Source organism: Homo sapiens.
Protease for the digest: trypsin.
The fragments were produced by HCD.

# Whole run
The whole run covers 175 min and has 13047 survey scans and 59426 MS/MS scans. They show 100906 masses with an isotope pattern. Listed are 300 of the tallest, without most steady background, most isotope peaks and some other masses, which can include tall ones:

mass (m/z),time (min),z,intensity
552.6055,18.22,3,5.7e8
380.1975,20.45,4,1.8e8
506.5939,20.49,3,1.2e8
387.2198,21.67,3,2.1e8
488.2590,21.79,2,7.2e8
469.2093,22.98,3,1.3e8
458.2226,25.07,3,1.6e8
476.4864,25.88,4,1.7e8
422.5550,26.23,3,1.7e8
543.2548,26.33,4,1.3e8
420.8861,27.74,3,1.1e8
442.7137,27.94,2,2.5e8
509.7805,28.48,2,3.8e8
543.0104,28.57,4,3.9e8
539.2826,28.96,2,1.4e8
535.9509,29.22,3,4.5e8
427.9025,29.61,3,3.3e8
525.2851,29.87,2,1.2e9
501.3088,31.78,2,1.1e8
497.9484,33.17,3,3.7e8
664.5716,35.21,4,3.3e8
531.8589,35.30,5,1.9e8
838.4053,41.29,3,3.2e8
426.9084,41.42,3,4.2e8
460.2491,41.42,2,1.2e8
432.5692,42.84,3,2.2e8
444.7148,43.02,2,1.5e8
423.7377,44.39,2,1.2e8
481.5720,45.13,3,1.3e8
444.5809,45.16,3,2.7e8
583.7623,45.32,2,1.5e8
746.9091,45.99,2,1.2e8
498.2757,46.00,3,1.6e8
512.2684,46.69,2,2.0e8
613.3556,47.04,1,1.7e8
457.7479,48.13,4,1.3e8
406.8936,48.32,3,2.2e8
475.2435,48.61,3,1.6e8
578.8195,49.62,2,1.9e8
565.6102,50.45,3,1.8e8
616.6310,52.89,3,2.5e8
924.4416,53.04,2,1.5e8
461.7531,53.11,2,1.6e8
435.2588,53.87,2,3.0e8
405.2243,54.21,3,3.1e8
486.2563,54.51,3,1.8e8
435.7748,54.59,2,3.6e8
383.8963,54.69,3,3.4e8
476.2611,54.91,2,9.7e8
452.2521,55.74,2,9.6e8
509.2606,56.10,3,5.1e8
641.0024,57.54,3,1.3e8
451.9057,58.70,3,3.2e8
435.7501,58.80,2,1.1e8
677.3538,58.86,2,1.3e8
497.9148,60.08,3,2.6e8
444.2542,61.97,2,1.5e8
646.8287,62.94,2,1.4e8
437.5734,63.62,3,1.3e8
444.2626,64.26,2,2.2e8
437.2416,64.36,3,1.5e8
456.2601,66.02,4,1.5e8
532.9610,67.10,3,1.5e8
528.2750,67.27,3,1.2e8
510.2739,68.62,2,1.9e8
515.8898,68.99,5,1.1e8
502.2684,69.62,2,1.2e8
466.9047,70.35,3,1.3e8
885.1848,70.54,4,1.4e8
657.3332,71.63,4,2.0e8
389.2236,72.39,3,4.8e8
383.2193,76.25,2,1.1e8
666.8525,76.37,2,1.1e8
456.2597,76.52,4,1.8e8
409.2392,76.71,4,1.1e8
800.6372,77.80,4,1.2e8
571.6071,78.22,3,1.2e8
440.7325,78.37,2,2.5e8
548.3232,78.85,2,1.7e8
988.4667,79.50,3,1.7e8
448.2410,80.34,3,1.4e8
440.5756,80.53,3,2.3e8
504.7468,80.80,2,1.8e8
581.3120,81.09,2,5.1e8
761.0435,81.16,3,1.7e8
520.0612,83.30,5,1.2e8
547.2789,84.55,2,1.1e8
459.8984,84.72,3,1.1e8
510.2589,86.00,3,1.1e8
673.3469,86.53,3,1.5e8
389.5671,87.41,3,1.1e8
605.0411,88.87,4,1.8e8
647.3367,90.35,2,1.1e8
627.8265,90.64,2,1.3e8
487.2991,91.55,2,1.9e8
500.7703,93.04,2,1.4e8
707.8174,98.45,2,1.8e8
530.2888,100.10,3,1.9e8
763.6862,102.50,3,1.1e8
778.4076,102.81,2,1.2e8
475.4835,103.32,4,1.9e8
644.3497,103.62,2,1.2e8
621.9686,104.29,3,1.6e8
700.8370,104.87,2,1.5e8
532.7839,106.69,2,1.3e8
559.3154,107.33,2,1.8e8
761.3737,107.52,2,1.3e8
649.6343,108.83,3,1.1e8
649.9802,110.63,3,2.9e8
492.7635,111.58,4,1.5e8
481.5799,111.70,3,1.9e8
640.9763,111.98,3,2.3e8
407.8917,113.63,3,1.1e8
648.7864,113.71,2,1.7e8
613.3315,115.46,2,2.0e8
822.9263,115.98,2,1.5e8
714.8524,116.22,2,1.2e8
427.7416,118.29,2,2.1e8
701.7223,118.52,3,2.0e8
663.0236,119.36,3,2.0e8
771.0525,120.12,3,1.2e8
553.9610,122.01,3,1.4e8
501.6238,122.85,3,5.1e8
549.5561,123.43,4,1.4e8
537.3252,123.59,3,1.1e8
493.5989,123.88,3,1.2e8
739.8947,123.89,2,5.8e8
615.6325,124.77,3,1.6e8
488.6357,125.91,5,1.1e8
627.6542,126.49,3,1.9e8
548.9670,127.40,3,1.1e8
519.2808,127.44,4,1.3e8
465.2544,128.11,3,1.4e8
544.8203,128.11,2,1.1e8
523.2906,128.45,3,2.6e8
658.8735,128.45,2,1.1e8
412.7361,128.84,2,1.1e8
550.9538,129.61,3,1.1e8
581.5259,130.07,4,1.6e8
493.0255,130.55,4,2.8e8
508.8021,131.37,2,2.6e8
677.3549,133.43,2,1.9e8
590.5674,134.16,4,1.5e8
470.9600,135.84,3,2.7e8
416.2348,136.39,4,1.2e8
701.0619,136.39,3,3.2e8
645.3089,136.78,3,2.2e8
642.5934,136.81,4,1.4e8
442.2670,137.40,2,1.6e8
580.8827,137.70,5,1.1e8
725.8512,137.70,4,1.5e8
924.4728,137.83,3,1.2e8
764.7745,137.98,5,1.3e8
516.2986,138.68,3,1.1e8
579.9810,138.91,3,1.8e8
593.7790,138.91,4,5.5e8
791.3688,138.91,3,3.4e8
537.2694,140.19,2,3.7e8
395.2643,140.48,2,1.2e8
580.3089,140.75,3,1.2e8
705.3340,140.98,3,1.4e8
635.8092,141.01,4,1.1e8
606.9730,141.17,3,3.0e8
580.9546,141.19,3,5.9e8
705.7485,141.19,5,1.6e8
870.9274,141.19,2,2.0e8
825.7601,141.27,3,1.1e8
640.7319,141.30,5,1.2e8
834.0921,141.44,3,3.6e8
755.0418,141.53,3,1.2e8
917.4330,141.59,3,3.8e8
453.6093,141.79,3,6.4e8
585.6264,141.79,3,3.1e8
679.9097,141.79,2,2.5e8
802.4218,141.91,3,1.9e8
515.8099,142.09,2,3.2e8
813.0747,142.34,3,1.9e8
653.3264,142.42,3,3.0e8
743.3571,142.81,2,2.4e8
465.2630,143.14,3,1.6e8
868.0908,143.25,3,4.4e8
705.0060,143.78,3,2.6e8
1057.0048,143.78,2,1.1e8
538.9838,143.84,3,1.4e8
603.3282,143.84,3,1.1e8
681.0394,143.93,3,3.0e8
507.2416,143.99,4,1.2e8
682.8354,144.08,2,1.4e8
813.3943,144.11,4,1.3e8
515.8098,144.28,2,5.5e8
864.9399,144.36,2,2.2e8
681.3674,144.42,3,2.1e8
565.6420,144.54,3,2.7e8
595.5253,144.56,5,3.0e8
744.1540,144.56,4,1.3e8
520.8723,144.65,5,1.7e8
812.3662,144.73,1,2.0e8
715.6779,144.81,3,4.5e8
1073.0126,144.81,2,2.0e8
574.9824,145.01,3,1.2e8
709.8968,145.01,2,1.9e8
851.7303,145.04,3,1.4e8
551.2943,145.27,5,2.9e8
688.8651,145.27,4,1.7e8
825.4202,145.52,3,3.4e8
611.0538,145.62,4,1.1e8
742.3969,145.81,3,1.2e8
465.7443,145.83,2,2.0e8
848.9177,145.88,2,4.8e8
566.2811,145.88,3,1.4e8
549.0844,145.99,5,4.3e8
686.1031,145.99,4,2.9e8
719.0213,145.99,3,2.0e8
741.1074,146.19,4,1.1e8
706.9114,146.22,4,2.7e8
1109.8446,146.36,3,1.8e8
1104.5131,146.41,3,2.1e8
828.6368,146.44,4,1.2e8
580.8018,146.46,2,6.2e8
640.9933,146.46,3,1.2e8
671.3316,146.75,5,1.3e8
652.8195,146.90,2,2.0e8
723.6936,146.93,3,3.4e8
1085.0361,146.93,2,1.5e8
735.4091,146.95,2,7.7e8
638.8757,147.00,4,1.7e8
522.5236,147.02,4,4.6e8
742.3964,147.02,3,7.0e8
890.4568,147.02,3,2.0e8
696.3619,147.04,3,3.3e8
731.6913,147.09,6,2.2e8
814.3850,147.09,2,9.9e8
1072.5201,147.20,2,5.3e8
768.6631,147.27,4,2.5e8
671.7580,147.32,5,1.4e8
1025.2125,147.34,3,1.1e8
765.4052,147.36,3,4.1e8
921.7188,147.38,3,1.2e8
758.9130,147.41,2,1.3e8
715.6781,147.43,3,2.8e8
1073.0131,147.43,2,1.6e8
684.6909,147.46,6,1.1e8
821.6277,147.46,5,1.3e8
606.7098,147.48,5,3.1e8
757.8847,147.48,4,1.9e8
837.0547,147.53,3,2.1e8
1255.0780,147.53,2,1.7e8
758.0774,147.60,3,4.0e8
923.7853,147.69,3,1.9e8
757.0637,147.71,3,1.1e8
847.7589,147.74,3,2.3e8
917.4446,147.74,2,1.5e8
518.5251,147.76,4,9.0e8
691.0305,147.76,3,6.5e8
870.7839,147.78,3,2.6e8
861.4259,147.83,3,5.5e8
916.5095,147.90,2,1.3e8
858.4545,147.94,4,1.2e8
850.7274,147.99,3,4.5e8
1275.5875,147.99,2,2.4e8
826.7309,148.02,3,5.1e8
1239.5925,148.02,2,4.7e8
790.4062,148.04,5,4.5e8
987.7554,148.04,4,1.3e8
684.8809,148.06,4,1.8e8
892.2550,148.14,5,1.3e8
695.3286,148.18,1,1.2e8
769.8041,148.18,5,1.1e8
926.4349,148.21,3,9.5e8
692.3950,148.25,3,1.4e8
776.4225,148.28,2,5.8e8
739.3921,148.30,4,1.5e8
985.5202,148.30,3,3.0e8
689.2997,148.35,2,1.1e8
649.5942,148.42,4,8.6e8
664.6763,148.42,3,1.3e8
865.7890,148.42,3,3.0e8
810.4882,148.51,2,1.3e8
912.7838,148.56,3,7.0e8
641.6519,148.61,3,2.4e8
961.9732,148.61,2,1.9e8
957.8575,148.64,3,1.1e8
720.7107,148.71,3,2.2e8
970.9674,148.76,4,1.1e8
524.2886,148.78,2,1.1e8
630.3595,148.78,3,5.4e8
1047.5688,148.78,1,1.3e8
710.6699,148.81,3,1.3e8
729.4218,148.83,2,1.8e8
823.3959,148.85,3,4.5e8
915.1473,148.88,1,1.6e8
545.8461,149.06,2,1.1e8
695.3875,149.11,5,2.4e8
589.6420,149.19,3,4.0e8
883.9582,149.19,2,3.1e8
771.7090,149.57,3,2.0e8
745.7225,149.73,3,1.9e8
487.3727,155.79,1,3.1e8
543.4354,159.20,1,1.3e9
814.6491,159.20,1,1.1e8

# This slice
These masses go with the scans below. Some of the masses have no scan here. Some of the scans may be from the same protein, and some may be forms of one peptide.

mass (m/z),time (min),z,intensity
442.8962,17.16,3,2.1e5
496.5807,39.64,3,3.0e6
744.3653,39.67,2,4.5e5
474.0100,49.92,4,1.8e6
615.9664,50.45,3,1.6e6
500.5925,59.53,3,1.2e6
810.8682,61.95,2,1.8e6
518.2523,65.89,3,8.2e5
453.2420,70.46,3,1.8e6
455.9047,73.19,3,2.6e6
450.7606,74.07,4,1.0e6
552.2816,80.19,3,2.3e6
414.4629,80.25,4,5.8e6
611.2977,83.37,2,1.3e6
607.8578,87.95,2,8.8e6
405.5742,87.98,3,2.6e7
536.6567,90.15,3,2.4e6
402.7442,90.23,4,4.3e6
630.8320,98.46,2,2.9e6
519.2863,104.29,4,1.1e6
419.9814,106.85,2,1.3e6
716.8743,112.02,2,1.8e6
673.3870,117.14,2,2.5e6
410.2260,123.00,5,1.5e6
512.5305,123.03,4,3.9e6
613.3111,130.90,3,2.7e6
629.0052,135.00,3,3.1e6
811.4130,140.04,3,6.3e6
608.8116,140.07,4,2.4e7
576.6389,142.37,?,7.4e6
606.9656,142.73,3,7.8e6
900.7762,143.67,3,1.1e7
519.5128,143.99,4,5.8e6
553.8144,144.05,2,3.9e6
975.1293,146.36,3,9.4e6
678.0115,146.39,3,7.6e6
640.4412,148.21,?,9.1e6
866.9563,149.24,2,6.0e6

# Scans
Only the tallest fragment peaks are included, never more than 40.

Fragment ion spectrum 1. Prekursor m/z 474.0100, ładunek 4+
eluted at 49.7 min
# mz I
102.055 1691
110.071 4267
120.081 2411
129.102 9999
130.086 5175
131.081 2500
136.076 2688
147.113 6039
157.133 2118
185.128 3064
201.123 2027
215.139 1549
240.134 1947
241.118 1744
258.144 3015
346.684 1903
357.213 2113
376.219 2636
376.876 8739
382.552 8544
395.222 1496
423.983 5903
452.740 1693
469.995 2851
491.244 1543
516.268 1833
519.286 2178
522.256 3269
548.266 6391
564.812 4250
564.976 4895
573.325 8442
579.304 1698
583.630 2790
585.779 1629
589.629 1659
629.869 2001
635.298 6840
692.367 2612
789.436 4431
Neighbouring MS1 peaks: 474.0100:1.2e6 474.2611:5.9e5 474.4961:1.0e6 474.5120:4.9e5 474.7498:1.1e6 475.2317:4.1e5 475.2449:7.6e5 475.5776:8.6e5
Peak identities: 147.113 (y1 +K); 376.219 (y3 +TQ); 491.244 (y4 +D); 548.266 (y5 +G); 635.298 (y6 +S); 258.144 (b2 +KE); 357.213 (b3 +V); 573.325 (b10^2); 382.552 (b10^3); 629.869 (b11^2 +I); 129.102 (y1-18); 130.086 (y1-17); 240.134 (b2-18); 241.118 (b2-17); 564.812 (b10-17^2); 201.123 (internal IS); 102.055 (imm. E); 110.071 (imm. H)
Plausible peptides:
1. KEVPIHRVADISGDTQK: 99%

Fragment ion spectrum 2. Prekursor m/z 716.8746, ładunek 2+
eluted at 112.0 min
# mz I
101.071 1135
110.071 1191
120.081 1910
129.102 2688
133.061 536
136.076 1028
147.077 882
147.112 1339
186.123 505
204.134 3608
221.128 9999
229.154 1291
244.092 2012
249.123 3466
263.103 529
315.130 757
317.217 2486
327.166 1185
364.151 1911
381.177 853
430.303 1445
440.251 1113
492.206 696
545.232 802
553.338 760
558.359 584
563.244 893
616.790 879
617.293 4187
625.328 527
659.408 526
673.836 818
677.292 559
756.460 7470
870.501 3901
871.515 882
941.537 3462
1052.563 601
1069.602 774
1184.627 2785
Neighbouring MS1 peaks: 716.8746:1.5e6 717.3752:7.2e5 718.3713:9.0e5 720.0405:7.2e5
Peak identities: 147.112 (y1 +K); 204.134 (y2 +G); 317.217 (y3 +L); 430.303 (y4 +I); 558.359 (y5 +Q); 659.408 (y6 +T); 756.460 (y7 +P); 870.501 (y8 +N); 941.537 (y9 +A); 1069.602 (y10 +Q); 1184.627 (y11 +D); 249.123 (b2 +TF); 364.151 (b3 +D); 492.206 (b4 +Q); 563.244 (b5 +A); 677.292 (b6 +N); 129.102 (y1-18); 186.123 (y2-18); 1052.563 (y10-17); 545.232 (b5-18); 221.128 (a2); 244.092 (internal DQ); 263.103 (internal FD); 315.130 (internal DQA); 327.166 (internal PTQ); 440.251 (internal PTQI); 553.338 (internal PTQIL); 101.071 (imm. Q); 120.081 (imm. F)
Plausible peptides:
1. TFDQANPTQILGK: 99%

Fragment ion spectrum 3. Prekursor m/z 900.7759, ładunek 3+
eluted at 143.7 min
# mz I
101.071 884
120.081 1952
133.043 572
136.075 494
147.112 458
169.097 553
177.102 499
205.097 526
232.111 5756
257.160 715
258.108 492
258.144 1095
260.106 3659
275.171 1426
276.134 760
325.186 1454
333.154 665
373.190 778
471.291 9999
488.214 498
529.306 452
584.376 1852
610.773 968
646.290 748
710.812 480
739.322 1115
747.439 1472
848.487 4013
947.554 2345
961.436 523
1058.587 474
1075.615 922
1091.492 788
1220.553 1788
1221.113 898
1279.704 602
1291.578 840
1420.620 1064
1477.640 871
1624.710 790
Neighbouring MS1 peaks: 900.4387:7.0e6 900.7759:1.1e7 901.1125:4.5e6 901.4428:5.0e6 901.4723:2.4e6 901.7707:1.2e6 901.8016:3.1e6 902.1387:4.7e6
Peak identities: 147.112 (y1 +K); 275.171 (y2 +Q); 471.291 (y4 +PV); 584.376 (y5 +L); 747.439 (y6 +Y); 848.487 (y7 +T); 947.554 (y8 +V); 1075.615 (y9 +Q); 1279.704 (y11 +GF); 260.106 (b2 +C(cam)V); 373.190 (b3 +L); 488.214 (b4 +D); 1091.492 (b9); 610.773 (b10^2 +E); 1291.578 (b11 +A); 646.290 (b11^2); 1420.620 (b12 +E); 710.812 (b12^2); 1477.640 (b13 +G); 739.322 (b13^2); 1624.710 (b14 +F); 257.160 (y2-18); 258.144 (y2-17); 1058.587 (y9-17); 529.306 (y9-18^2); 133.043 (a1); 232.111 (a2); 177.102 (internal GF-28); 205.097 (internal GF); 258.108 (internal AEG); 276.134 (internal FQ); 325.186 (internal PVQ); 333.154 (internal GFQ); 101.071 (imm. Q); 120.081 (imm. F); 136.075 (imm. Y)
Plausible peptides:
1. C(cam)VLDSC(cam)RSLEAEGFQVTYLPVQK selected as M+1: 99%

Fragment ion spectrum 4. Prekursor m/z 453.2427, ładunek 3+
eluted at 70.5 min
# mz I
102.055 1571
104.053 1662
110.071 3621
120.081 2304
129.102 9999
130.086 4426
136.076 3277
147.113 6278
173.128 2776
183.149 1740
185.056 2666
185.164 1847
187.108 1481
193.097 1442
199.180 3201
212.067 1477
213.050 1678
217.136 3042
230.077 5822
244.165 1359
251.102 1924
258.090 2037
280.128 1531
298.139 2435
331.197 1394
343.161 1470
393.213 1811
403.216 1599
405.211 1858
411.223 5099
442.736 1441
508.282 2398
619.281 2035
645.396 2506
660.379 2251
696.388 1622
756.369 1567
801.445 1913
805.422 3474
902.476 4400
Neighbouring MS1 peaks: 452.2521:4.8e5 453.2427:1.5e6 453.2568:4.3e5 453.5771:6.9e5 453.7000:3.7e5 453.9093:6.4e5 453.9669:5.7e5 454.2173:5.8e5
Peak identities: 147.113 (y1 +K); 645.396 (y6); 805.422 (y7 +C(cam)); 403.216 (y7^2); 902.476 (y8 +P); 508.282 (y9^2 +I); 230.077 (b2 +DN); 343.161 (b3 +L); 129.102 (y1-18); 130.086 (y1-17); 442.736 (y8-18^2); 212.067 (b2-18); 213.050 (b2-17); 102.055 (imm. E)
Plausible peptides:
1. DNLIPC(cam)KEAGLK: 99%

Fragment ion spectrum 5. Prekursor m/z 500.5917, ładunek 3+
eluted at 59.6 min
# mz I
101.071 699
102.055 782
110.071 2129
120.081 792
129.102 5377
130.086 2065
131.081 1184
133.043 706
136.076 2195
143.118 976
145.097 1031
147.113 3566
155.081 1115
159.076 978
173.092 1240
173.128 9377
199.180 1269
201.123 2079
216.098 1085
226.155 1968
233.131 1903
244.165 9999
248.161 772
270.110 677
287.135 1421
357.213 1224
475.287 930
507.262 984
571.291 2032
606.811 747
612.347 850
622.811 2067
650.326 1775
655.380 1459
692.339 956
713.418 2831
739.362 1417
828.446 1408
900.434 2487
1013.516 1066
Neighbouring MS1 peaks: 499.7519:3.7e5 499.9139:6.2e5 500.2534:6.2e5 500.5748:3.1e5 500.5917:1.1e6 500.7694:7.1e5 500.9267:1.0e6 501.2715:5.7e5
Peak identities: 147.113 (y1 +K); 248.161 (y2 +T); 475.287 (y5 +GGL); 612.347 (y6 +H); 900.434 (y8 +C(cam)Q); 1013.516 (y9 +I); 507.262 (y9^2); 571.291 (y11^2 +GA); 606.811 (y12^2 +A); 650.326 (y13^2 +S); 201.123 (b2 +SL); 129.102 (y1-18); 130.086 (y1-17); 173.128 (a2); 216.098 (internal SAG); 287.135 (internal SAGA); 101.071 (imm. Q); 110.071 (imm. H); 133.043 (imm. C(cam))
Plausible peptides:
1. SLSAGAIC(cam)QHGGLTK: 99%

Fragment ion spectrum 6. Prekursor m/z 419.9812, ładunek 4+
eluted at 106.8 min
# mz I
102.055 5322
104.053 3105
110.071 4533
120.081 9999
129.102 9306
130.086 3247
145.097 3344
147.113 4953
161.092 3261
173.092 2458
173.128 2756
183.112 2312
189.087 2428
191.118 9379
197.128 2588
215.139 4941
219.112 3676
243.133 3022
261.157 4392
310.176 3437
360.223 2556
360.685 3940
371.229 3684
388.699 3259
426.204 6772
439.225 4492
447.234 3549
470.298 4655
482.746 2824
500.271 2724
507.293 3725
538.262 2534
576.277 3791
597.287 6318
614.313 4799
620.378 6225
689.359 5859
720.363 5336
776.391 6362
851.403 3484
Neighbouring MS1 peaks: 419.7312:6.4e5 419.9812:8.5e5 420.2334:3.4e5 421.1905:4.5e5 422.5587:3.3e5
Peak identities: 147.113 (y1 +K); 261.157 (y2 +N); 360.223 (y3 +V); 470.298 (b4); 129.102 (y1-18); 130.086 (y1-17); 104.053 (imm. M)
Plausible peptides:
1. KDLIVM(ox)LRDTDVNK selected as M+1: 85%

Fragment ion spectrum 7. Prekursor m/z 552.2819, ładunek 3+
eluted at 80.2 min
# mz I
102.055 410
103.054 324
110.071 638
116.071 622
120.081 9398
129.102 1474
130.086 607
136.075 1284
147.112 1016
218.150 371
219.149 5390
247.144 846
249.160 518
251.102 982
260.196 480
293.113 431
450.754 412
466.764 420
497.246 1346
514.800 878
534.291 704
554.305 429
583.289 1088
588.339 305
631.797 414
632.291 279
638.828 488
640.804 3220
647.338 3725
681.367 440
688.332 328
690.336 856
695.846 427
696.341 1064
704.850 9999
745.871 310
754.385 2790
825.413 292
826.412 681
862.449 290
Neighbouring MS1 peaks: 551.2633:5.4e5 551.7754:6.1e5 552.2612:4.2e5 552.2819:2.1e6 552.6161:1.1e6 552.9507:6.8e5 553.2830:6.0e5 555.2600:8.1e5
Peak identities: 147.112 (y1 +K); 554.305 (y8^2); 647.338 (y10^2 +GE); 704.850 (y11^2 +D); 754.385 (y12^2 +V); 247.144 (b2 +FV); 129.102 (y1-18); 130.086 (y1-17); 638.828 (y10-17^2); 695.846 (y11-18^2); 696.341 (y11-17^2); 219.149 (a2); 102.055 (imm. E); 120.081 (imm. F); 136.075 (imm. Y)
Plausible peptides:
1. FVDGEWYRARVEK: 99%

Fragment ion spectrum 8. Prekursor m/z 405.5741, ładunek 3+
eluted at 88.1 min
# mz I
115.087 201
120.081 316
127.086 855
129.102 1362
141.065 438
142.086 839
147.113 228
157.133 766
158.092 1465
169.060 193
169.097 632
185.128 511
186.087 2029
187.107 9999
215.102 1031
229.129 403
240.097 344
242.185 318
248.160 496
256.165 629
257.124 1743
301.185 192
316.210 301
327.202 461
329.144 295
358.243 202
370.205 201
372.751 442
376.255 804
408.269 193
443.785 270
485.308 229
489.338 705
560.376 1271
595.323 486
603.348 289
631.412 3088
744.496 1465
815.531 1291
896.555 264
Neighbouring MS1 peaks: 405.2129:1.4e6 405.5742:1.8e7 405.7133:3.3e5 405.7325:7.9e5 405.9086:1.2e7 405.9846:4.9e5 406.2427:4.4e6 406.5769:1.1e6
Peak identities: 147.113 (y1 +K); 248.160 (y2 +T); 376.255 (y3 +K); 489.338 (y4 +I); 560.376 (y5 +A); 631.412 (y6 +A); 316.210 (y6^2); 744.496 (y7 +I); 372.751 (y7^2); 815.531 (y8 +A); 408.269 (y8^2); 443.785 (y9^2 +A); 215.102 (b2 +DV); 329.144 (b3 +N); 129.102 (y1-18); 358.243 (y3-18); 187.107 (a2); 157.133 (internal AI-28); 158.092 (internal NA-28); 185.128 (internal AI); 186.087 (internal NA); 242.185 (internal IK); 256.165 (internal AAI); 257.124 (internal NAA); 327.202 (internal AAIA); 370.205 (internal NAAI)
Plausible peptides:
1. DVNAAIAAIKTK: 99%

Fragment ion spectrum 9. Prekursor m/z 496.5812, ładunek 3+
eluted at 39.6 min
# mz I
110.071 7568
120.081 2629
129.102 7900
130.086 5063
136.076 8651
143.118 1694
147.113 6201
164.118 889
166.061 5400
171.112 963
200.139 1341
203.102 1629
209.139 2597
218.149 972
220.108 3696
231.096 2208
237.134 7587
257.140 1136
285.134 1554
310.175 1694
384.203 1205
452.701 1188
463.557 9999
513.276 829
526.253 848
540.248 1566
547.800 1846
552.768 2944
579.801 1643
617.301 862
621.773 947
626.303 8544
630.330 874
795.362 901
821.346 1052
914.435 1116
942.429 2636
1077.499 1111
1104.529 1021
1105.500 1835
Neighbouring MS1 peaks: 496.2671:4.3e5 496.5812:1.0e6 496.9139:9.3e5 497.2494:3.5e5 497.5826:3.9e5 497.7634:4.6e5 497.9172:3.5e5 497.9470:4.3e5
Peak identities: 147.113 (y1 +K); 310.175 (y2 +Y); 1104.529 (y9); 552.768 (y9^2); 626.303 (y10^2 +F); 463.557 (y11^3 +H); 237.134 (b2 +VH); 384.203 (b3 +F); 129.102 (y1-18); 130.086 (y1-17); 914.435 (y7-18); 617.301 (y10-18^2); 209.139 (a2); 257.140 (internal HF-28); 285.134 (internal HF); 110.071 (imm. H); 120.081 (imm. F); 136.076 (imm. Y)
Plausible peptides:
1. VHFTAERSSYYK: 90%

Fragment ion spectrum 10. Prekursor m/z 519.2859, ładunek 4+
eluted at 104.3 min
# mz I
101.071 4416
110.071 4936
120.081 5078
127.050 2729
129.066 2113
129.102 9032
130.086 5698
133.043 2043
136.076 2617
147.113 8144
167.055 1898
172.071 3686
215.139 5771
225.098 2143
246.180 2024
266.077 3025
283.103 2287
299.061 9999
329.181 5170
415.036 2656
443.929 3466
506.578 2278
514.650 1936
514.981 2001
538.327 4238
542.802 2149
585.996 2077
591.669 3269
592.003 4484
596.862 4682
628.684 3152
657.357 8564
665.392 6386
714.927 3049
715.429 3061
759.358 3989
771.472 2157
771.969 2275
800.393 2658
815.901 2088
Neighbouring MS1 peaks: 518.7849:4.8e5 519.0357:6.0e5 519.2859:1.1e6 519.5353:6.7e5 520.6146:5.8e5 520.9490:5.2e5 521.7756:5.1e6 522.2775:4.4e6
Peak identities: 147.113 (y1 +K); 246.180 (y2 +V); 596.862 (y11^2); 665.392 (y12^2 +H); 443.929 (y12^3); 714.927 (y13^2 +V); 771.472 (y14^2 +L); 514.650 (y14^3); 538.327 (y15^3 +A); 591.669 (y16^3 +C(cam)); 172.071 (b2 +NG); 129.102 (y1-18); 130.086 (y1-17); 283.103 (b3-17); 101.071 (imm. Q); 110.071 (imm. H); 133.043 (imm. C(cam)); 514.981 (y14^3 M+1); 592.003 (y16^3 M+1); 715.429 (y13^2 M+1); 771.969 (y14^2 M+1)
Plausible peptides:
1. NGQC(cam)ALVHAALRGHLEVVK selected as M+2: 99%

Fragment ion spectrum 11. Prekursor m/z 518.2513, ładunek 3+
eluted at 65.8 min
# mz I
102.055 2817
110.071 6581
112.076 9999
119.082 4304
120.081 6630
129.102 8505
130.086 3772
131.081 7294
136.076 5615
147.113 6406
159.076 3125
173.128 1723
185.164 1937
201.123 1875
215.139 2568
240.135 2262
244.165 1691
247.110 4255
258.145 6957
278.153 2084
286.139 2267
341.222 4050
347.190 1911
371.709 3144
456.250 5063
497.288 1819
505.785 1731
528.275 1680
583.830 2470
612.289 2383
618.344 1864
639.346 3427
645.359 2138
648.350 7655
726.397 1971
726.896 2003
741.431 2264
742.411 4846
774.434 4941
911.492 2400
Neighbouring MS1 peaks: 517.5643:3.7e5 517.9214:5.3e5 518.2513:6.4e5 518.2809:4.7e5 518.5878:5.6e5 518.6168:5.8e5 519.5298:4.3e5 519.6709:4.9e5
Peak identities: no ion series assigned
Plausible peptides: none found

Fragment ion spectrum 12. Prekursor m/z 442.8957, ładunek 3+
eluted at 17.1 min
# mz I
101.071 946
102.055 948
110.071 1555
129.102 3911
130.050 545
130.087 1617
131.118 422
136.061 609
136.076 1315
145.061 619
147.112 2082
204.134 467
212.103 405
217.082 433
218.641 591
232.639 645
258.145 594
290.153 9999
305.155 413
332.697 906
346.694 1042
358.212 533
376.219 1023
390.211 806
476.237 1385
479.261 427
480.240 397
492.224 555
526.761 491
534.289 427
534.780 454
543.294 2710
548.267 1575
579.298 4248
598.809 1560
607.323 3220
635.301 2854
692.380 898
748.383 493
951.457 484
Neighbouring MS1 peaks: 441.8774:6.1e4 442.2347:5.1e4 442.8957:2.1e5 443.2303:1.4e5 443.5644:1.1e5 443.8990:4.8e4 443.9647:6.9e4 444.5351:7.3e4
Relative to scan 1, this peptide measures about 566.35 Da lighter. Shared peaks include that scan's y1, y3, y5 and y6. Shifted by that mass, divided by the ion's charge: scan 1's b10^2 to 290.153 (b5^2 here), b11^2 to 346.694 (b6^2 here).
Peak identities: 147.112 (y1 +K); 376.219 (y3 +TQ); 548.267 (y5 +GD); 635.301 (y6 +S); 748.383 (y7 +I); 232.639 (b4^2); 579.298 (b5 +D); 290.153 (b5^2); 692.380 (b6 +I); 346.694 (b6^2); 390.211 (b7^2 +S); 951.457 (b9 +GD); 476.237 (b9^2); 526.761 (b10^2 +T); 129.102 (y1-18); 130.087 (y1-17); 258.145 (y2-17); 358.212 (y3-18); 145.061 (internal SG); 217.082 (internal DT); 101.071 (imm. Q); 110.071 (imm. H)
Plausible peptides:
1. HRVADISGDTQK: 99%

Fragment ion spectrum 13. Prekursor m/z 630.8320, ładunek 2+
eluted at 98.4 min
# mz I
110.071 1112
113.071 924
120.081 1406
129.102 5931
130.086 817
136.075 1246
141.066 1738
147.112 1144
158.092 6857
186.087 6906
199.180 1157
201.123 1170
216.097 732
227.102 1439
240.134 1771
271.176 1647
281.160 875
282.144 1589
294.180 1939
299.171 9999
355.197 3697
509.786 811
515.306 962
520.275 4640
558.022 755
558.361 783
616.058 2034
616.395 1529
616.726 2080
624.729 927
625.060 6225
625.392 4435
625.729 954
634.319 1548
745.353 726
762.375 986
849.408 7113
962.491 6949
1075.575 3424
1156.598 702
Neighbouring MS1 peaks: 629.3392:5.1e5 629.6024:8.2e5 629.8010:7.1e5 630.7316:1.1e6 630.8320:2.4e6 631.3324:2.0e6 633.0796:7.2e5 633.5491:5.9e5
Peak identities: 294.180 (y2 +KF); 520.275 (y4 +PE); 634.319 (y5 +N); 762.375 (y6 +Q); 849.408 (y7 +S); 962.491 (y8 +L); 1075.575 (y9 +L); 186.087 (b2 +NA); 299.171 (b3 +L); 745.353 (y6-17); 281.160 (b3-18); 282.144 (b3-17); 158.092 (a2); 271.176 (a3); 201.123 (internal LS); 216.097 (internal SQ); 227.102 (internal PE); 355.197 (internal PEK); 120.081 (imm. F)
Plausible peptides:
1. NALLSQNPEKF: 99%

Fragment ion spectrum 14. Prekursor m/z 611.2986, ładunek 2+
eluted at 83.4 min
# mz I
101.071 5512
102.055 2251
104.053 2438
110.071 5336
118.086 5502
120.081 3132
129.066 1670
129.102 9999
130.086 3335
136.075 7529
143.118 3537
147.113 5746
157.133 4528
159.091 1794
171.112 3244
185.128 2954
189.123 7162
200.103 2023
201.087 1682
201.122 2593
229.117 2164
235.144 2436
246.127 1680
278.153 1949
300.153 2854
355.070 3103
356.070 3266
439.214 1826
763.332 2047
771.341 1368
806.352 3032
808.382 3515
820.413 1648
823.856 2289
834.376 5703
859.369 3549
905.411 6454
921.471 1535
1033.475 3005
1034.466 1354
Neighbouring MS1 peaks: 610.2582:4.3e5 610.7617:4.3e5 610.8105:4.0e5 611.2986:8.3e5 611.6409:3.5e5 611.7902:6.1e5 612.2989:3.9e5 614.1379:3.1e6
Peak identities: 118.086 (y1 +V); 189.123 (y2 +A); 763.332 (b6); 834.376 (b7 +A); 905.411 (b8 +A); 1033.475 (b9 +Q); 171.112 (y2-18); 300.153 (y3-17); 235.144 (a2); 101.071 (imm. Q); 110.071 (imm. H); 120.081 (imm. F); 136.075 (imm. Y)
Plausible peptides:
1. VYFHTDAAQAV: 99%

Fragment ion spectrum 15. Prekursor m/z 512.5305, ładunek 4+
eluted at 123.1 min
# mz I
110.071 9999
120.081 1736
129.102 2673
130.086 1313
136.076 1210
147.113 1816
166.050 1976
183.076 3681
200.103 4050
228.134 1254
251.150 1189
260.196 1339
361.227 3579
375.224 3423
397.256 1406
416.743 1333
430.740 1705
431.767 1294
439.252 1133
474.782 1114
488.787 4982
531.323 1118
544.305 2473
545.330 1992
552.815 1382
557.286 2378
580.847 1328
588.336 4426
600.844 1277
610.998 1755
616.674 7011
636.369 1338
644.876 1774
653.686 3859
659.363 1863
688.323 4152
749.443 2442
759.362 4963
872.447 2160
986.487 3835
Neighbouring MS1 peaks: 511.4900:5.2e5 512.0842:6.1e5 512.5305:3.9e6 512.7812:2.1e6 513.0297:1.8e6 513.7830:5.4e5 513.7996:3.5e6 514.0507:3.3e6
Peak identities: 147.113 (y1 +K); 260.196 (y2 +L); 397.256 (y3 +H); 557.286 (y4 +C(cam)); 688.323 (y5 +M); 759.362 (y6 +A); 872.447 (y7 +L); 986.487 (y8 +N); 616.674 (y16^3); 659.363 (y17^3 +Q); 200.103 (b2 +AQ); 588.336 (b11^2); 644.876 (b12^2 +L); 129.102 (y1-18); 130.086 (y1-17); 183.076 (b2-17); 636.369 (b12-17^2); 228.134 (internal LN); 251.150 (internal HL); 110.071 (imm. H)
Plausible peptides:
1. AQALRLASHLNLAMC(cam)HLK: 99%

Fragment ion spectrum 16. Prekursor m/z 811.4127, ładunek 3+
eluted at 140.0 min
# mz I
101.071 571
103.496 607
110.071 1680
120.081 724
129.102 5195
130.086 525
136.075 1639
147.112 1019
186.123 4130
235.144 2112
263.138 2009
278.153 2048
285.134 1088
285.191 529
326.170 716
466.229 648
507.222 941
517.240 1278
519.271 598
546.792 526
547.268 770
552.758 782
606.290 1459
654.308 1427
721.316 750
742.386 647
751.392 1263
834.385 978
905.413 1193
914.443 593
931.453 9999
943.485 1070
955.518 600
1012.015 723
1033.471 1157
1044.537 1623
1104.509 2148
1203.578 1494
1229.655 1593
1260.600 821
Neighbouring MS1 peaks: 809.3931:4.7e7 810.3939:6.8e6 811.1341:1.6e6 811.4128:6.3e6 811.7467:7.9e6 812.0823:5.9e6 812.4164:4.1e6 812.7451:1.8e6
Peak identities: 147.112 (y1 +K); 278.153 (y2 +M); 507.222 (y4 +ND); 606.290 (y5 +V); 721.316 (y6 +D); 931.453 (y8 +PL); 466.229 (y8^2); 1044.537 (y9 +I); 1229.655 (y11 +GK); 943.485 (y18^2); 1012.015 (y19^2 +H); 263.138 (b2 +VY); 547.268 (b4 +FH); 905.413 (b8); 1033.471 (b9 +Q); 517.240 (b9^2); 1104.509 (b10 +A); 552.758 (b10^2); 1203.578 (b11 +V); 1260.600 (b12 +G); 751.392 (b14^2 +KI); 129.102 (y1-18); 130.086 (y1-17); 742.386 (b14-18^2); 235.144 (a2); 519.271 (a4); 186.123 (internal GK); 285.134 (internal FH); 285.191 (internal VGK); 326.170 (internal PLD); 654.308 (internal PLDVND); 101.071 (imm. Q); 110.071 (imm. H); 120.081 (imm. F); 136.075 (imm. Y)
Plausible peptides:
1. VYFHTDAAQAVGKIPLDVNDMK: 99%

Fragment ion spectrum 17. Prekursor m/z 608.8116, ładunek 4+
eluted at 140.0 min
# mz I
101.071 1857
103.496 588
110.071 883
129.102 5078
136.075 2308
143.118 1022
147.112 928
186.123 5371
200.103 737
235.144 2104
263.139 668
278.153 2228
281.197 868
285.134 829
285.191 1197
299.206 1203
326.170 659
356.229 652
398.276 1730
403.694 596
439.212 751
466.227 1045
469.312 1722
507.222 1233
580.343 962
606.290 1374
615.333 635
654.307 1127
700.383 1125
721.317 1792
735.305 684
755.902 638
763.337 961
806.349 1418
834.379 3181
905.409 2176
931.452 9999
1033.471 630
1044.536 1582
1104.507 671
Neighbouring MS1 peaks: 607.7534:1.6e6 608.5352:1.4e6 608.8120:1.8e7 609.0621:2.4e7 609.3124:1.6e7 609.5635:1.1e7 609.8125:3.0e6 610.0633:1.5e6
The same neutral mass as scan 16, in a different charge state and at about the same time. Shared peaks include that scan's y1, y2, y4, y5, y6, y8, y8^2 and y9.
Peak identities: 147.112 (y1 +K); 278.153 (y2 +M); 507.222 (y4 +ND); 606.290 (y5 +V); 721.317 (y6 +D); 931.452 (y8 +PL); 466.227 (y8^2); 1044.536 (y9 +I); 615.333 (y11^2 +GK); 700.383 (y13^2 +AV); 263.139 (b2 +VY); 763.337 (b6); 834.379 (b7 +A); 905.409 (b8 +A); 1033.471 (b9 +Q); 1104.507 (b10 +A); 129.102 (y1-18); 755.902 (y14-17^2); 235.144 (a2); 186.123 (internal GK); 200.103 (internal AQ); 285.134 (internal FH); 285.191 (internal VGK); 299.206 (internal GKI); 326.170 (internal PLD); 356.229 (internal AVGK); 398.276 (internal VGKI); 654.307 (internal PLDVND); 101.071 (imm. Q); 110.071 (imm. H); 136.075 (imm. Y)
Plausible peptides:
1. VYFHTDAAQAVGKIPLDVNDMK: 99%

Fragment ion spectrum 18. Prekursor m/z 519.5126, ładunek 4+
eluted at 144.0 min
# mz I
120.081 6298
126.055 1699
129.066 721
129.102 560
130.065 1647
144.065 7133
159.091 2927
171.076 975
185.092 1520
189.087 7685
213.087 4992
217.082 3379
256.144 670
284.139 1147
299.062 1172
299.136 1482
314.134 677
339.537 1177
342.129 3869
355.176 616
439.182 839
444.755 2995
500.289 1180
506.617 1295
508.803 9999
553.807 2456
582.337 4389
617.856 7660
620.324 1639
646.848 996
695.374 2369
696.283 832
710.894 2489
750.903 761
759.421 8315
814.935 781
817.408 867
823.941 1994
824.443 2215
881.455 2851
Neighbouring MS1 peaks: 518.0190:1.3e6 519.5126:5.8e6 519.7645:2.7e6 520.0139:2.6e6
Peak identities: 508.803 (y8^2); 339.537 (y8^3); 582.337 (y9^2 +F); 617.856 (y10^2 +A); 710.894 (y11^2 +W); 759.421 (y12^2 +P); 506.617 (y12^3); 823.941 (y13^2 +E); 881.455 (y14^2 +D); 620.324 (y15^3 +P); 217.082 (b2 +DT); 314.134 (b3 +P); 129.102 (y1-18); 500.289 (y8-17^2); 750.903 (y12-17^2); 814.935 (y13-18^2); 189.087 (a2); 185.092 (internal PD-28); 213.087 (internal PD); 256.144 (internal PW-28); 284.139 (internal PW); 342.129 (internal PDE); 355.176 (internal PWA); 439.182 (internal PDEP); 120.081 (imm. F); 159.091 (imm. W); 824.443 (y13^2 M+1)
Plausible peptides:
1. DTPDEPWAFPAREFLRK: 99%

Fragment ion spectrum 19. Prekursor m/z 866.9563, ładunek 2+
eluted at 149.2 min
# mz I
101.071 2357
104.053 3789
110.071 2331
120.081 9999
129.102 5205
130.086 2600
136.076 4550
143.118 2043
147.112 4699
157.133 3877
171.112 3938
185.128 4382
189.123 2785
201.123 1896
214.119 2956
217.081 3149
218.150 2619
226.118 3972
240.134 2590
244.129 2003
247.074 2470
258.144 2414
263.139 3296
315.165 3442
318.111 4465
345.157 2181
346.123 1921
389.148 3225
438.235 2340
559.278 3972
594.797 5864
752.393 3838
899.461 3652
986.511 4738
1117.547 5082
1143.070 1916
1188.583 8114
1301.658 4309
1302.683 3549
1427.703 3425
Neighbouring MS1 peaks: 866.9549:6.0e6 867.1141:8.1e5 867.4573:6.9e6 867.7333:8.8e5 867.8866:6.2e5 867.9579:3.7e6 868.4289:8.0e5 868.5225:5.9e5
Peak identities: 189.123 (y2 +AV); 247.074 (b2 +DM); 318.111 (b3 +A); 389.148 (b4 +A); 986.511 (b9); 1117.547 (b10 +M); 559.278 (b10^2); 1188.583 (b11 +A); 594.797 (b11^2); 1301.658 (b12 +L); 171.112 (y2-18); 1427.703 (b14-18); 226.118 (internal GSV-18); 240.134 (internal LGS-18); 244.129 (internal GSV); 258.144 (internal LGS); 315.165 (internal GSVA); 101.071 (imm. Q); 104.053 (imm. M)
Plausible peptides:
1. DMAAVQRTLMALGSVAV: 99%

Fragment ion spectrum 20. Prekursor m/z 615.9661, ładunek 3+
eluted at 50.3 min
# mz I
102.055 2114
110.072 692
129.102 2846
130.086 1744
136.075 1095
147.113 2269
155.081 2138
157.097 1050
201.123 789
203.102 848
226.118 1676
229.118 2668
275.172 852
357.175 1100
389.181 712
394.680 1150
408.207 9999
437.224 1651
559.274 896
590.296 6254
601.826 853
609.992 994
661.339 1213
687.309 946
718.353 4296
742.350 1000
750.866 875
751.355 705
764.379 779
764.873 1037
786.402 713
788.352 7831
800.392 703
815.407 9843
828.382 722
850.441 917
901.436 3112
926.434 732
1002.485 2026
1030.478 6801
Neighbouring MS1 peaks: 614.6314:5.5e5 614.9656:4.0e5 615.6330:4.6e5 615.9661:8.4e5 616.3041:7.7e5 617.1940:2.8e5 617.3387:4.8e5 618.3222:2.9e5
Peak identities: no ion series assigned
Plausible peptides: unidentified

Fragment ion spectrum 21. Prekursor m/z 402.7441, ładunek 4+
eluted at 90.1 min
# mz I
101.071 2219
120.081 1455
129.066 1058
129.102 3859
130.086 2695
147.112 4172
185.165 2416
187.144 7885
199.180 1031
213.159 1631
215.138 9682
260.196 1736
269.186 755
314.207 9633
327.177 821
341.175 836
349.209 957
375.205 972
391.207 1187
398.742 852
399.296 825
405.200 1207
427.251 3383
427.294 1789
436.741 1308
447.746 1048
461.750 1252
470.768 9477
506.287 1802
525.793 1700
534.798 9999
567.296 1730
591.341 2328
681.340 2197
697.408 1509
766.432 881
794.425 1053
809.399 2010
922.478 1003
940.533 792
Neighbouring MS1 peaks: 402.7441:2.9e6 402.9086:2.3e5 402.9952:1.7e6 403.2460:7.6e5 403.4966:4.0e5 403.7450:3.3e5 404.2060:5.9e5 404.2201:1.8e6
Peak identities: 147.112 (y1 +K); 260.196 (y2 +I); 697.408 (y6); 349.209 (y6^2); 398.742 (y7^2 +V); 427.251 (y8^2 +G); 940.533 (y9 +S); 470.768 (y9^2); 506.287 (y10^2 +A); 534.798 (y11^2 +G); 591.341 (y12^2 +I); 215.138 (b2 +TL); 314.207 (b3 +V); 427.294 (b4 +L); 129.102 (y1-18); 130.086 (y1-17); 525.793 (y11-18^2); 187.144 (a2); 399.296 (a4); 101.071 (internal GA-28); 129.066 (internal GA); 185.165 (internal LV-28); 213.159 (internal LV)
Plausible peptides:
1. TLVLIGASGVGRSHIK: 99%

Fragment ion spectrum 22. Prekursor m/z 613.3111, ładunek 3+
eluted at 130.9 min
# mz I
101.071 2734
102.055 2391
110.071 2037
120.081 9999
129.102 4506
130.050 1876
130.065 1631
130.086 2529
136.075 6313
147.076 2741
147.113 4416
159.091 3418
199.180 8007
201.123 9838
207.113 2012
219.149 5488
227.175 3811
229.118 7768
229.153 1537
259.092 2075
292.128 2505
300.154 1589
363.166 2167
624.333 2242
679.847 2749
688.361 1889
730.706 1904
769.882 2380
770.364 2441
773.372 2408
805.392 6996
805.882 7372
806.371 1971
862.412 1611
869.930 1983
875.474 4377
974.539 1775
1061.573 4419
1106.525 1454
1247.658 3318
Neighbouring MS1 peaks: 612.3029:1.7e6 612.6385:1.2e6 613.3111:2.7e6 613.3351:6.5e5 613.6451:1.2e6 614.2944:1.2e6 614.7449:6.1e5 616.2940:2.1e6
Peak identities: 147.113 (y1 +K); 875.474 (y7); 974.539 (y8 +V); 1061.573 (y9 +S); 1247.658 (y10 +W); 624.333 (y10^2); 688.361 (y11^2 +Q); 769.882 (y12^2 +Y); 869.930 (y14^2 +EA); 229.118 (b2 +VE); 300.154 (b3 +A); 129.102 (y1-18); 130.086 (y1-17); 679.847 (y11-17^2); 201.123 (a2); 292.128 (internal YQ); 363.166 (internal AYQ); 101.071 (imm. Q); 102.055 (imm. E); 136.075 (imm. Y); 159.091 (imm. W)
Plausible peptides:
1. VEAYQWSVSEGRWIK: 99%

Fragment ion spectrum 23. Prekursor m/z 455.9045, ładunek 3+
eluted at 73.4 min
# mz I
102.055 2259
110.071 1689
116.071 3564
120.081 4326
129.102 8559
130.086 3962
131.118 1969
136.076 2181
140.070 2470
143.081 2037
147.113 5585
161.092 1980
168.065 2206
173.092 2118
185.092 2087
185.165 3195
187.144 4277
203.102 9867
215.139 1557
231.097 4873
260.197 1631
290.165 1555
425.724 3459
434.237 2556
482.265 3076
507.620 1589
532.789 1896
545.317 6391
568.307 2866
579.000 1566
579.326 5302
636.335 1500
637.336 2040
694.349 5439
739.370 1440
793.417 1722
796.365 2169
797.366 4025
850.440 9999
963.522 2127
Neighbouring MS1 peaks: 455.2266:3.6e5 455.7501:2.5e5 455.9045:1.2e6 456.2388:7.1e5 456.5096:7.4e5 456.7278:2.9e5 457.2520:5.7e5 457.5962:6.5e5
Peak identities: 147.113 (y1 +K); 579.326 (y4 +FRE); 290.165 (y4^2); 694.349 (y5 +D); 793.417 (y6 +V); 850.440 (y7 +G); 425.724 (y7^2); 963.522 (y8 +I); 482.265 (y8^2); 532.789 (y9^2 +T); 568.307 (y10^2 +A); 231.097 (b2 +TE); 129.102 (y1-18); 130.086 (y1-17); 203.102 (a2); 173.092 (internal AT); 187.144 (internal TI-28); 215.139 (internal TI); 102.055 (imm. E); 120.081 (imm. F)
Plausible peptides:
1. TEATIGVDFREK: 99%

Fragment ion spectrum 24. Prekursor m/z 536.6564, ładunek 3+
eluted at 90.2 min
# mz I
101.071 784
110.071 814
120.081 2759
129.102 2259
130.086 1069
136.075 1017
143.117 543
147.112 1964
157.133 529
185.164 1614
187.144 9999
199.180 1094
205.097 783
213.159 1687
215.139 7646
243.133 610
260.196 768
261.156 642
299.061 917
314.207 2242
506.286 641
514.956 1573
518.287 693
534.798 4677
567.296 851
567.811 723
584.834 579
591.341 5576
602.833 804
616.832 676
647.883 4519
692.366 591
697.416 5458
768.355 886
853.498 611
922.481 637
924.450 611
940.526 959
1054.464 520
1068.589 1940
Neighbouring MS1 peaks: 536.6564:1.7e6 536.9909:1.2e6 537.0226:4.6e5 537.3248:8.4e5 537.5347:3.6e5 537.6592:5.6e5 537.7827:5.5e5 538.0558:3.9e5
The same neutral mass as scan 21, in a different charge state and at about the same time. Shared peaks include scan 21's b3, y1, y2, y6, y9, y10^2, y11^2 and y12^2.
Peak identities: 147.112 (y1 +K); 260.196 (y2 +I); 697.416 (y6); 853.498 (y8 +GV); 940.526 (y9 +S); 506.286 (y10^2 +A); 1068.589 (y11 +G); 534.798 (y11^2); 591.341 (y12^2 +I); 647.883 (y13^2 +L); 215.139 (b2 +TL); 314.207 (b3 +V); 129.102 (y1-18); 130.086 (y1-17); 187.144 (a2); 185.164 (internal LV-28); 213.159 (internal LV); 110.071 (imm. H)
Plausible peptides:
1. TLVLIGASGVGRSHIK: 99%

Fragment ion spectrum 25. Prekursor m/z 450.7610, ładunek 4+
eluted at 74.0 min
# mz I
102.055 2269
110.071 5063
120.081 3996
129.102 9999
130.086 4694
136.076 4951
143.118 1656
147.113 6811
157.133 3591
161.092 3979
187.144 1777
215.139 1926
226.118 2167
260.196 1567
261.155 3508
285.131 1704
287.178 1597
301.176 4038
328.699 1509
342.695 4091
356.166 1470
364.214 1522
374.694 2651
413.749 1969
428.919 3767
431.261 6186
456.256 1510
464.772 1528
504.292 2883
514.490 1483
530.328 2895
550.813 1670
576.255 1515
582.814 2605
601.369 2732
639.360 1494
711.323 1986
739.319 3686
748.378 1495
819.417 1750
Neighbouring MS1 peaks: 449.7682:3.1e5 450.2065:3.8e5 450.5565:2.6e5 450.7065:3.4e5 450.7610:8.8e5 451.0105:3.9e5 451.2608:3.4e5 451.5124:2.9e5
Peak identities: 147.113 (y1 +K); 260.196 (y2 +L); 187.144 (y3^2 +I); 530.328 (y9^2); 129.102 (y1-18); 130.086 (y1-17); 464.772 (y8-18^2); 102.055 (imm. E); 110.071 (imm. H)
Plausible peptides:
1. LNRQQTIELGHHILK: 90%

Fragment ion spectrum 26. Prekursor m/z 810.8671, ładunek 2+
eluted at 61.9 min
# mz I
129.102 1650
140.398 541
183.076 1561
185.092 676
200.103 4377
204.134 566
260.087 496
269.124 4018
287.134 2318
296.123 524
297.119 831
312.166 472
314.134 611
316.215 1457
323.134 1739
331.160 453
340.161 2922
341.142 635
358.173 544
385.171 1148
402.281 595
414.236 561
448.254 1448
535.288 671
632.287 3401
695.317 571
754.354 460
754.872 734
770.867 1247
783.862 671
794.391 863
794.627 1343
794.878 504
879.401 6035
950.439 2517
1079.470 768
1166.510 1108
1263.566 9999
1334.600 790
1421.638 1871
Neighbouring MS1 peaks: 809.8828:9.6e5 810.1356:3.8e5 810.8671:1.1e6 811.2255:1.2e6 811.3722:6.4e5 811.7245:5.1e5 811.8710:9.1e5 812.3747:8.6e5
Peak identities: 204.134 (y2 +GK); 448.254 (y4 +PF); 535.288 (y5 +S); 695.317 (y6 +C(cam)); 879.401 (y8 +PS); 950.439 (y9 +A); 1079.470 (y10 +E); 1166.510 (y11 +S); 1263.566 (y12 +P); 632.287 (y12^2); 1334.600 (y13 +A); 1421.638 (y14 +S); 200.103 (b2 +AQ); 287.134 (b3 +S); 358.173 (b4 +A); 129.102 (y1-18); 183.076 (b2-17); 269.124 (b3-18); 340.161 (b4-18); 341.142 (b4-17); 185.092 (internal PS); 296.123 (internal PSE-18); 314.134 (internal PSE); 385.171 (internal APSE)
Plausible peptides:
1. AQSAPSEAPSC(cam)SPFGK: 99%

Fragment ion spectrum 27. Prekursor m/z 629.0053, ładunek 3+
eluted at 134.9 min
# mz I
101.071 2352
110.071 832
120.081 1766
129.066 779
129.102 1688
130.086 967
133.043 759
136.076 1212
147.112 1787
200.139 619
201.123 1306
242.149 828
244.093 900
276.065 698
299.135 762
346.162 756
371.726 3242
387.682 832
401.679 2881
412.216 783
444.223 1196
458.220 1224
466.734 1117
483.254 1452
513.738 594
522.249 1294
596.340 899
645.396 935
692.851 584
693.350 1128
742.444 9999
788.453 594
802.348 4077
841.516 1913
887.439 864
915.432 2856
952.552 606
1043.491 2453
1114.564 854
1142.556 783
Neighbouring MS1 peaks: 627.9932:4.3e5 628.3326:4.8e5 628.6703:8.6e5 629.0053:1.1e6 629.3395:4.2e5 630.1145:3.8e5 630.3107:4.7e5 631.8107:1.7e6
Peak identities: 147.112 (y1 +K); 645.396 (y6); 742.444 (y7 +P); 371.726 (y7^2); 841.516 (y8 +V); 276.065 (b2 +C(cam)D); 802.348 (b6); 401.679 (b6^2); 915.432 (b7 +I); 458.220 (b7^2); 1043.491 (b8 +Q); 522.249 (b8^2); 1142.556 (b9 +V); 129.102 (y1-18); 130.086 (y1-17); 952.552 (y9-17); 513.738 (b8-17^2); 133.043 (a1); 887.439 (a7); 1114.564 (a9); 242.149 (internal QI); 299.135 (internal PSN); 412.216 (internal QVPS); 483.254 (internal PSNLA); 596.340 (internal PSNLAL); 101.071 (imm. Q)
Plausible peptides:
1. C(cam)DLREQIQVPSNLALK selected as M+1: 90%

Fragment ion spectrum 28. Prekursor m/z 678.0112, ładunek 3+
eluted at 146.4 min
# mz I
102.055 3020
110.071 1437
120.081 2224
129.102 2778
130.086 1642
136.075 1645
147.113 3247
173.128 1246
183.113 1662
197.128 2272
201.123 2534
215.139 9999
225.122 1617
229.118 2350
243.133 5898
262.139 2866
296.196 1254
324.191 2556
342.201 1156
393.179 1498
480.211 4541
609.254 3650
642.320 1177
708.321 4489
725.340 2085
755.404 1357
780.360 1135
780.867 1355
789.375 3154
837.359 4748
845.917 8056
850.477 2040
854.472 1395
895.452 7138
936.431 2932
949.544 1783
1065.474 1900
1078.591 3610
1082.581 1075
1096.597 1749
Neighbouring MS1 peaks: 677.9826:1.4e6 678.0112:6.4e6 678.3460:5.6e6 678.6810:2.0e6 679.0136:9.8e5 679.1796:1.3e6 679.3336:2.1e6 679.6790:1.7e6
Peak identities: 147.113 (y1 +K); 262.139 (y2 +D); 393.179 (y3 +M); 480.211 (y4 +S); 609.254 (y5 +E); 708.321 (y6 +V); 837.359 (y7 +E); 936.431 (y8 +V); 1065.474 (y9 +E); 725.340 (y12^2 +REV); 789.375 (y13^2 +Q); 845.917 (y14^2 +L); 895.452 (y15^2 +V); 243.133 (b2 +EL); 342.201 (b3 +V); 1096.597 (b9); 129.102 (y1-18); 130.086 (y1-17); 780.867 (y13-17^2); 225.122 (b2-18); 324.191 (b3-18); 850.477 (b7-18); 949.544 (b8-18); 1078.591 (b9-18); 102.055 (a1); 215.139 (a2); 201.123 (internal EV-28); 229.118 (internal EV)
Plausible peptides:
1. ELVLQREVEVEVESMDK: 99%

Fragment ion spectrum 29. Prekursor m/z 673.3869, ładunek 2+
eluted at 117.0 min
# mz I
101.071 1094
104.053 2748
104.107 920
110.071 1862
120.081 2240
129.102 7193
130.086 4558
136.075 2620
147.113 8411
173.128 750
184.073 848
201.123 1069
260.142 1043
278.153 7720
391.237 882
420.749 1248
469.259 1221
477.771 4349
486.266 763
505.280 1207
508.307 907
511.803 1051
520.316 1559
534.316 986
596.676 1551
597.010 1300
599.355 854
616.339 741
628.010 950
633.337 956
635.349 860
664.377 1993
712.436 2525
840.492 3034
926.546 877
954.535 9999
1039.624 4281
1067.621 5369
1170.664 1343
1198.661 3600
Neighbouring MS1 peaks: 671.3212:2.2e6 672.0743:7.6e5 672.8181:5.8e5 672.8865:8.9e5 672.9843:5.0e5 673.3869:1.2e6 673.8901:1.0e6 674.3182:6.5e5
Peak identities: 147.113 (y1 +K); 278.153 (y2 +M); 391.237 (y3 +I); 505.280 (y4 +N); 633.337 (y5 +Q); 508.307 (y8^2 +RLI); 616.339 (y10^2 +SE); 201.123 (b2 +LS); 486.266 (b4 +ER); 599.355 (b5 +L); 712.436 (b6 +I); 840.492 (b7 +Q); 420.749 (b7^2); 954.535 (b8 +N); 477.771 (b8^2); 1067.621 (b9 +I); 534.316 (b9^2); 1198.661 (b10 +M); 129.102 (y1-18); 130.086 (y1-17); 260.142 (y2-18); 469.259 (b8-17^2); 173.128 (a2); 926.546 (a8); 1039.624 (a9); 1170.664 (a10); 664.377 (p-17^2); 101.071 (imm. Q); 104.053 (imm. M)
Plausible peptides:
1. LSERLIQNIMK selected as M+1: 99%

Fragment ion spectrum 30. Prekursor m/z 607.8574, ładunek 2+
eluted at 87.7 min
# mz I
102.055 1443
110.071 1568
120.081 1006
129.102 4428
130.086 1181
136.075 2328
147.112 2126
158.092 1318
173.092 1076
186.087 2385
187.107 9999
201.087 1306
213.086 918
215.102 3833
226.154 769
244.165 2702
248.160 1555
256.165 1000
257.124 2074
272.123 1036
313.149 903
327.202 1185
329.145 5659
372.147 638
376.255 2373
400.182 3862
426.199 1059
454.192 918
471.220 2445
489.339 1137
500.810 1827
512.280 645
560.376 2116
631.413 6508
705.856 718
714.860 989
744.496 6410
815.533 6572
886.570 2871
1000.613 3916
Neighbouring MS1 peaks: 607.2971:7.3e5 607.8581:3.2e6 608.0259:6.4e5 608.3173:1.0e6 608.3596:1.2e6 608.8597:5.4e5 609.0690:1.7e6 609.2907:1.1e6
Same neutral mass as scan 8, at another charge and at about the same time. Shared peaks include that scan's y1, y2, y3, y4, y5, y6, y7 and y8.
Peak identities: 147.112 (y1 +K); 248.160 (y2 +T); 376.255 (y3 +K); 489.339 (y4 +I); 560.376 (y5 +A); 631.413 (y6 +A); 744.496 (y7 +I); 815.533 (y8 +A); 886.570 (y9 +A); 1000.613 (y10 +N); 500.810 (y10^2); 215.102 (b2 +DV); 329.145 (b3 +N); 400.182 (b4 +A); 471.220 (b5 +A); 129.102 (y1-18); 130.086 (y1-17); 454.192 (b5-17); 187.107 (a2); 158.092 (internal NA-28); 186.087 (internal NA); 256.165 (internal AAI); 257.124 (internal NAA); 327.202 (internal AAIA)
Plausible peptides:
1. DVNAAIAAIKTK: 99%

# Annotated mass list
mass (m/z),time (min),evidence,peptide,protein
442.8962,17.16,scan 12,HRVADISGDTQK,SND1
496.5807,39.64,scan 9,VHFTAERSSYYK,SND1
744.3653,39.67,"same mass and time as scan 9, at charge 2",VHFTAERSSYYK,SND1
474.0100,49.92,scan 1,KEVPIHRVADISGDTQK,SND1
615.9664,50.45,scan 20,unknown,-
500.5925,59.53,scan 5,SLSAGAIC(cam)QHGGLTK,TANC2
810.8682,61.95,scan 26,AQSAPSEAPSC(cam)SPFGK,MPP1
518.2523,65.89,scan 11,unknown,-
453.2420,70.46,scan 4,DNLIPC(cam)KEAGLK,MPP1 (or a close relative)
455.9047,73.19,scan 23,TEATIGVDFREK,RAB33A
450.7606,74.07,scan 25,LNRQQTIELGHHILK,TANC2
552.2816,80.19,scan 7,FVDGEWYRARVEK,SND1
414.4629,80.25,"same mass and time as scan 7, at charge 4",FVDGEWYRARVEK,SND1
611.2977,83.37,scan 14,VYFHTDAAQAV,NFS1
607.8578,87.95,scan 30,DVNAAIAAIKTK,TUBA4A
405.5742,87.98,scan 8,DVNAAIAAIKTK,TUBA4A
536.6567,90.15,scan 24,TLVLIGASGVGRSHIK,MPP1
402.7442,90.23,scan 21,TLVLIGASGVGRSHIK,MPP1
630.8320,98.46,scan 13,NALLSQNPEKF,MPP1
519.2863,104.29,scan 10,NGQC(cam)ALVHAALRGHLEVVK selected as M+2,TANC2
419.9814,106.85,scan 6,KDLIVM(ox)LRDTDVNK selected as M+1,-
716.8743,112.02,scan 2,TFDQANPTQILGK,PLAA
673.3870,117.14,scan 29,LSERLIQNIMK selected as M+1,NFS1
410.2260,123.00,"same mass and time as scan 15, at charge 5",AQALRLASHLNLAMC(cam)HLK,FKBP4
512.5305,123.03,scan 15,AQALRLASHLNLAMC(cam)HLK,FKBP4
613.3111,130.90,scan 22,VEAYQWSVSEGRWIK,PLAA
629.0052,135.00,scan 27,C(cam)DLREQIQVPSNLALK selected as M+1,RAB33A
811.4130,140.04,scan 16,VYFHTDAAQAVGKIPLDVNDMK,NFS1
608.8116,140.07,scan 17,VYFHTDAAQAVGKIPLDVNDMK,NFS1
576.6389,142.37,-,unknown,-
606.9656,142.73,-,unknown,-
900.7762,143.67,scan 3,C(cam)VLDSC(cam)RSLEAEGFQVTYLPVQK selected as M+1,NFS1
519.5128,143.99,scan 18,DTPDEPWAFPAREFLRK,SND1
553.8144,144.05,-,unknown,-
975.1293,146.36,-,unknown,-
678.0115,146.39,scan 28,ELVLQREVEVEVESMDK,SND1
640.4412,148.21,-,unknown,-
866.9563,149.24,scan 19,DMAAVQRTLMALGSVAV,TAGLN3

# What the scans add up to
- Scans 1, 7, 9, 12, 18 and 28: 6 peptides of Staphylococcal nuclease domain-containing protein 1 (SND1, Q7KZF4). These scans cover residues 72-88, 497-513, 587-603, 630-641 and 740-752 of its 910 residues.
- Scans 2 and 22: 2 peptides of Phospholipase A-2-activating protein (PLAA, Q9Y263). These scans cover residues 362-376 and 542-554 of its 795 residues.
- Scans 3, 14, 16, 17 and 29: 4 peptides of Cysteine desulfurase (NFS1, Q9Y697). These scans cover residues 158-180, 227-248 and 325-335 of its 457 residues.
- Scans 4, 13, 21, 24 and 26: 4 peptides of 55 kDa erythrocyte membrane protein (MPP1, Q00013). These scans cover residues 174-185, 232-247 and 284-310 of its 466 residues. 1 of the peptides could also come from a close relative.
- Scans 5, 10 and 25: 3 peptides of Protein TANC2 (TANC2, Q9HCD6). These scans cover residues 804-818, 950-968 and 1680-1694 of its 1990 residues.
- Scans 23 and 27: 2 peptides of Ras-related protein Rab-33A (RAB33A, Q14088). These scans cover residues 65-76 and 153-168 of its 237 residues.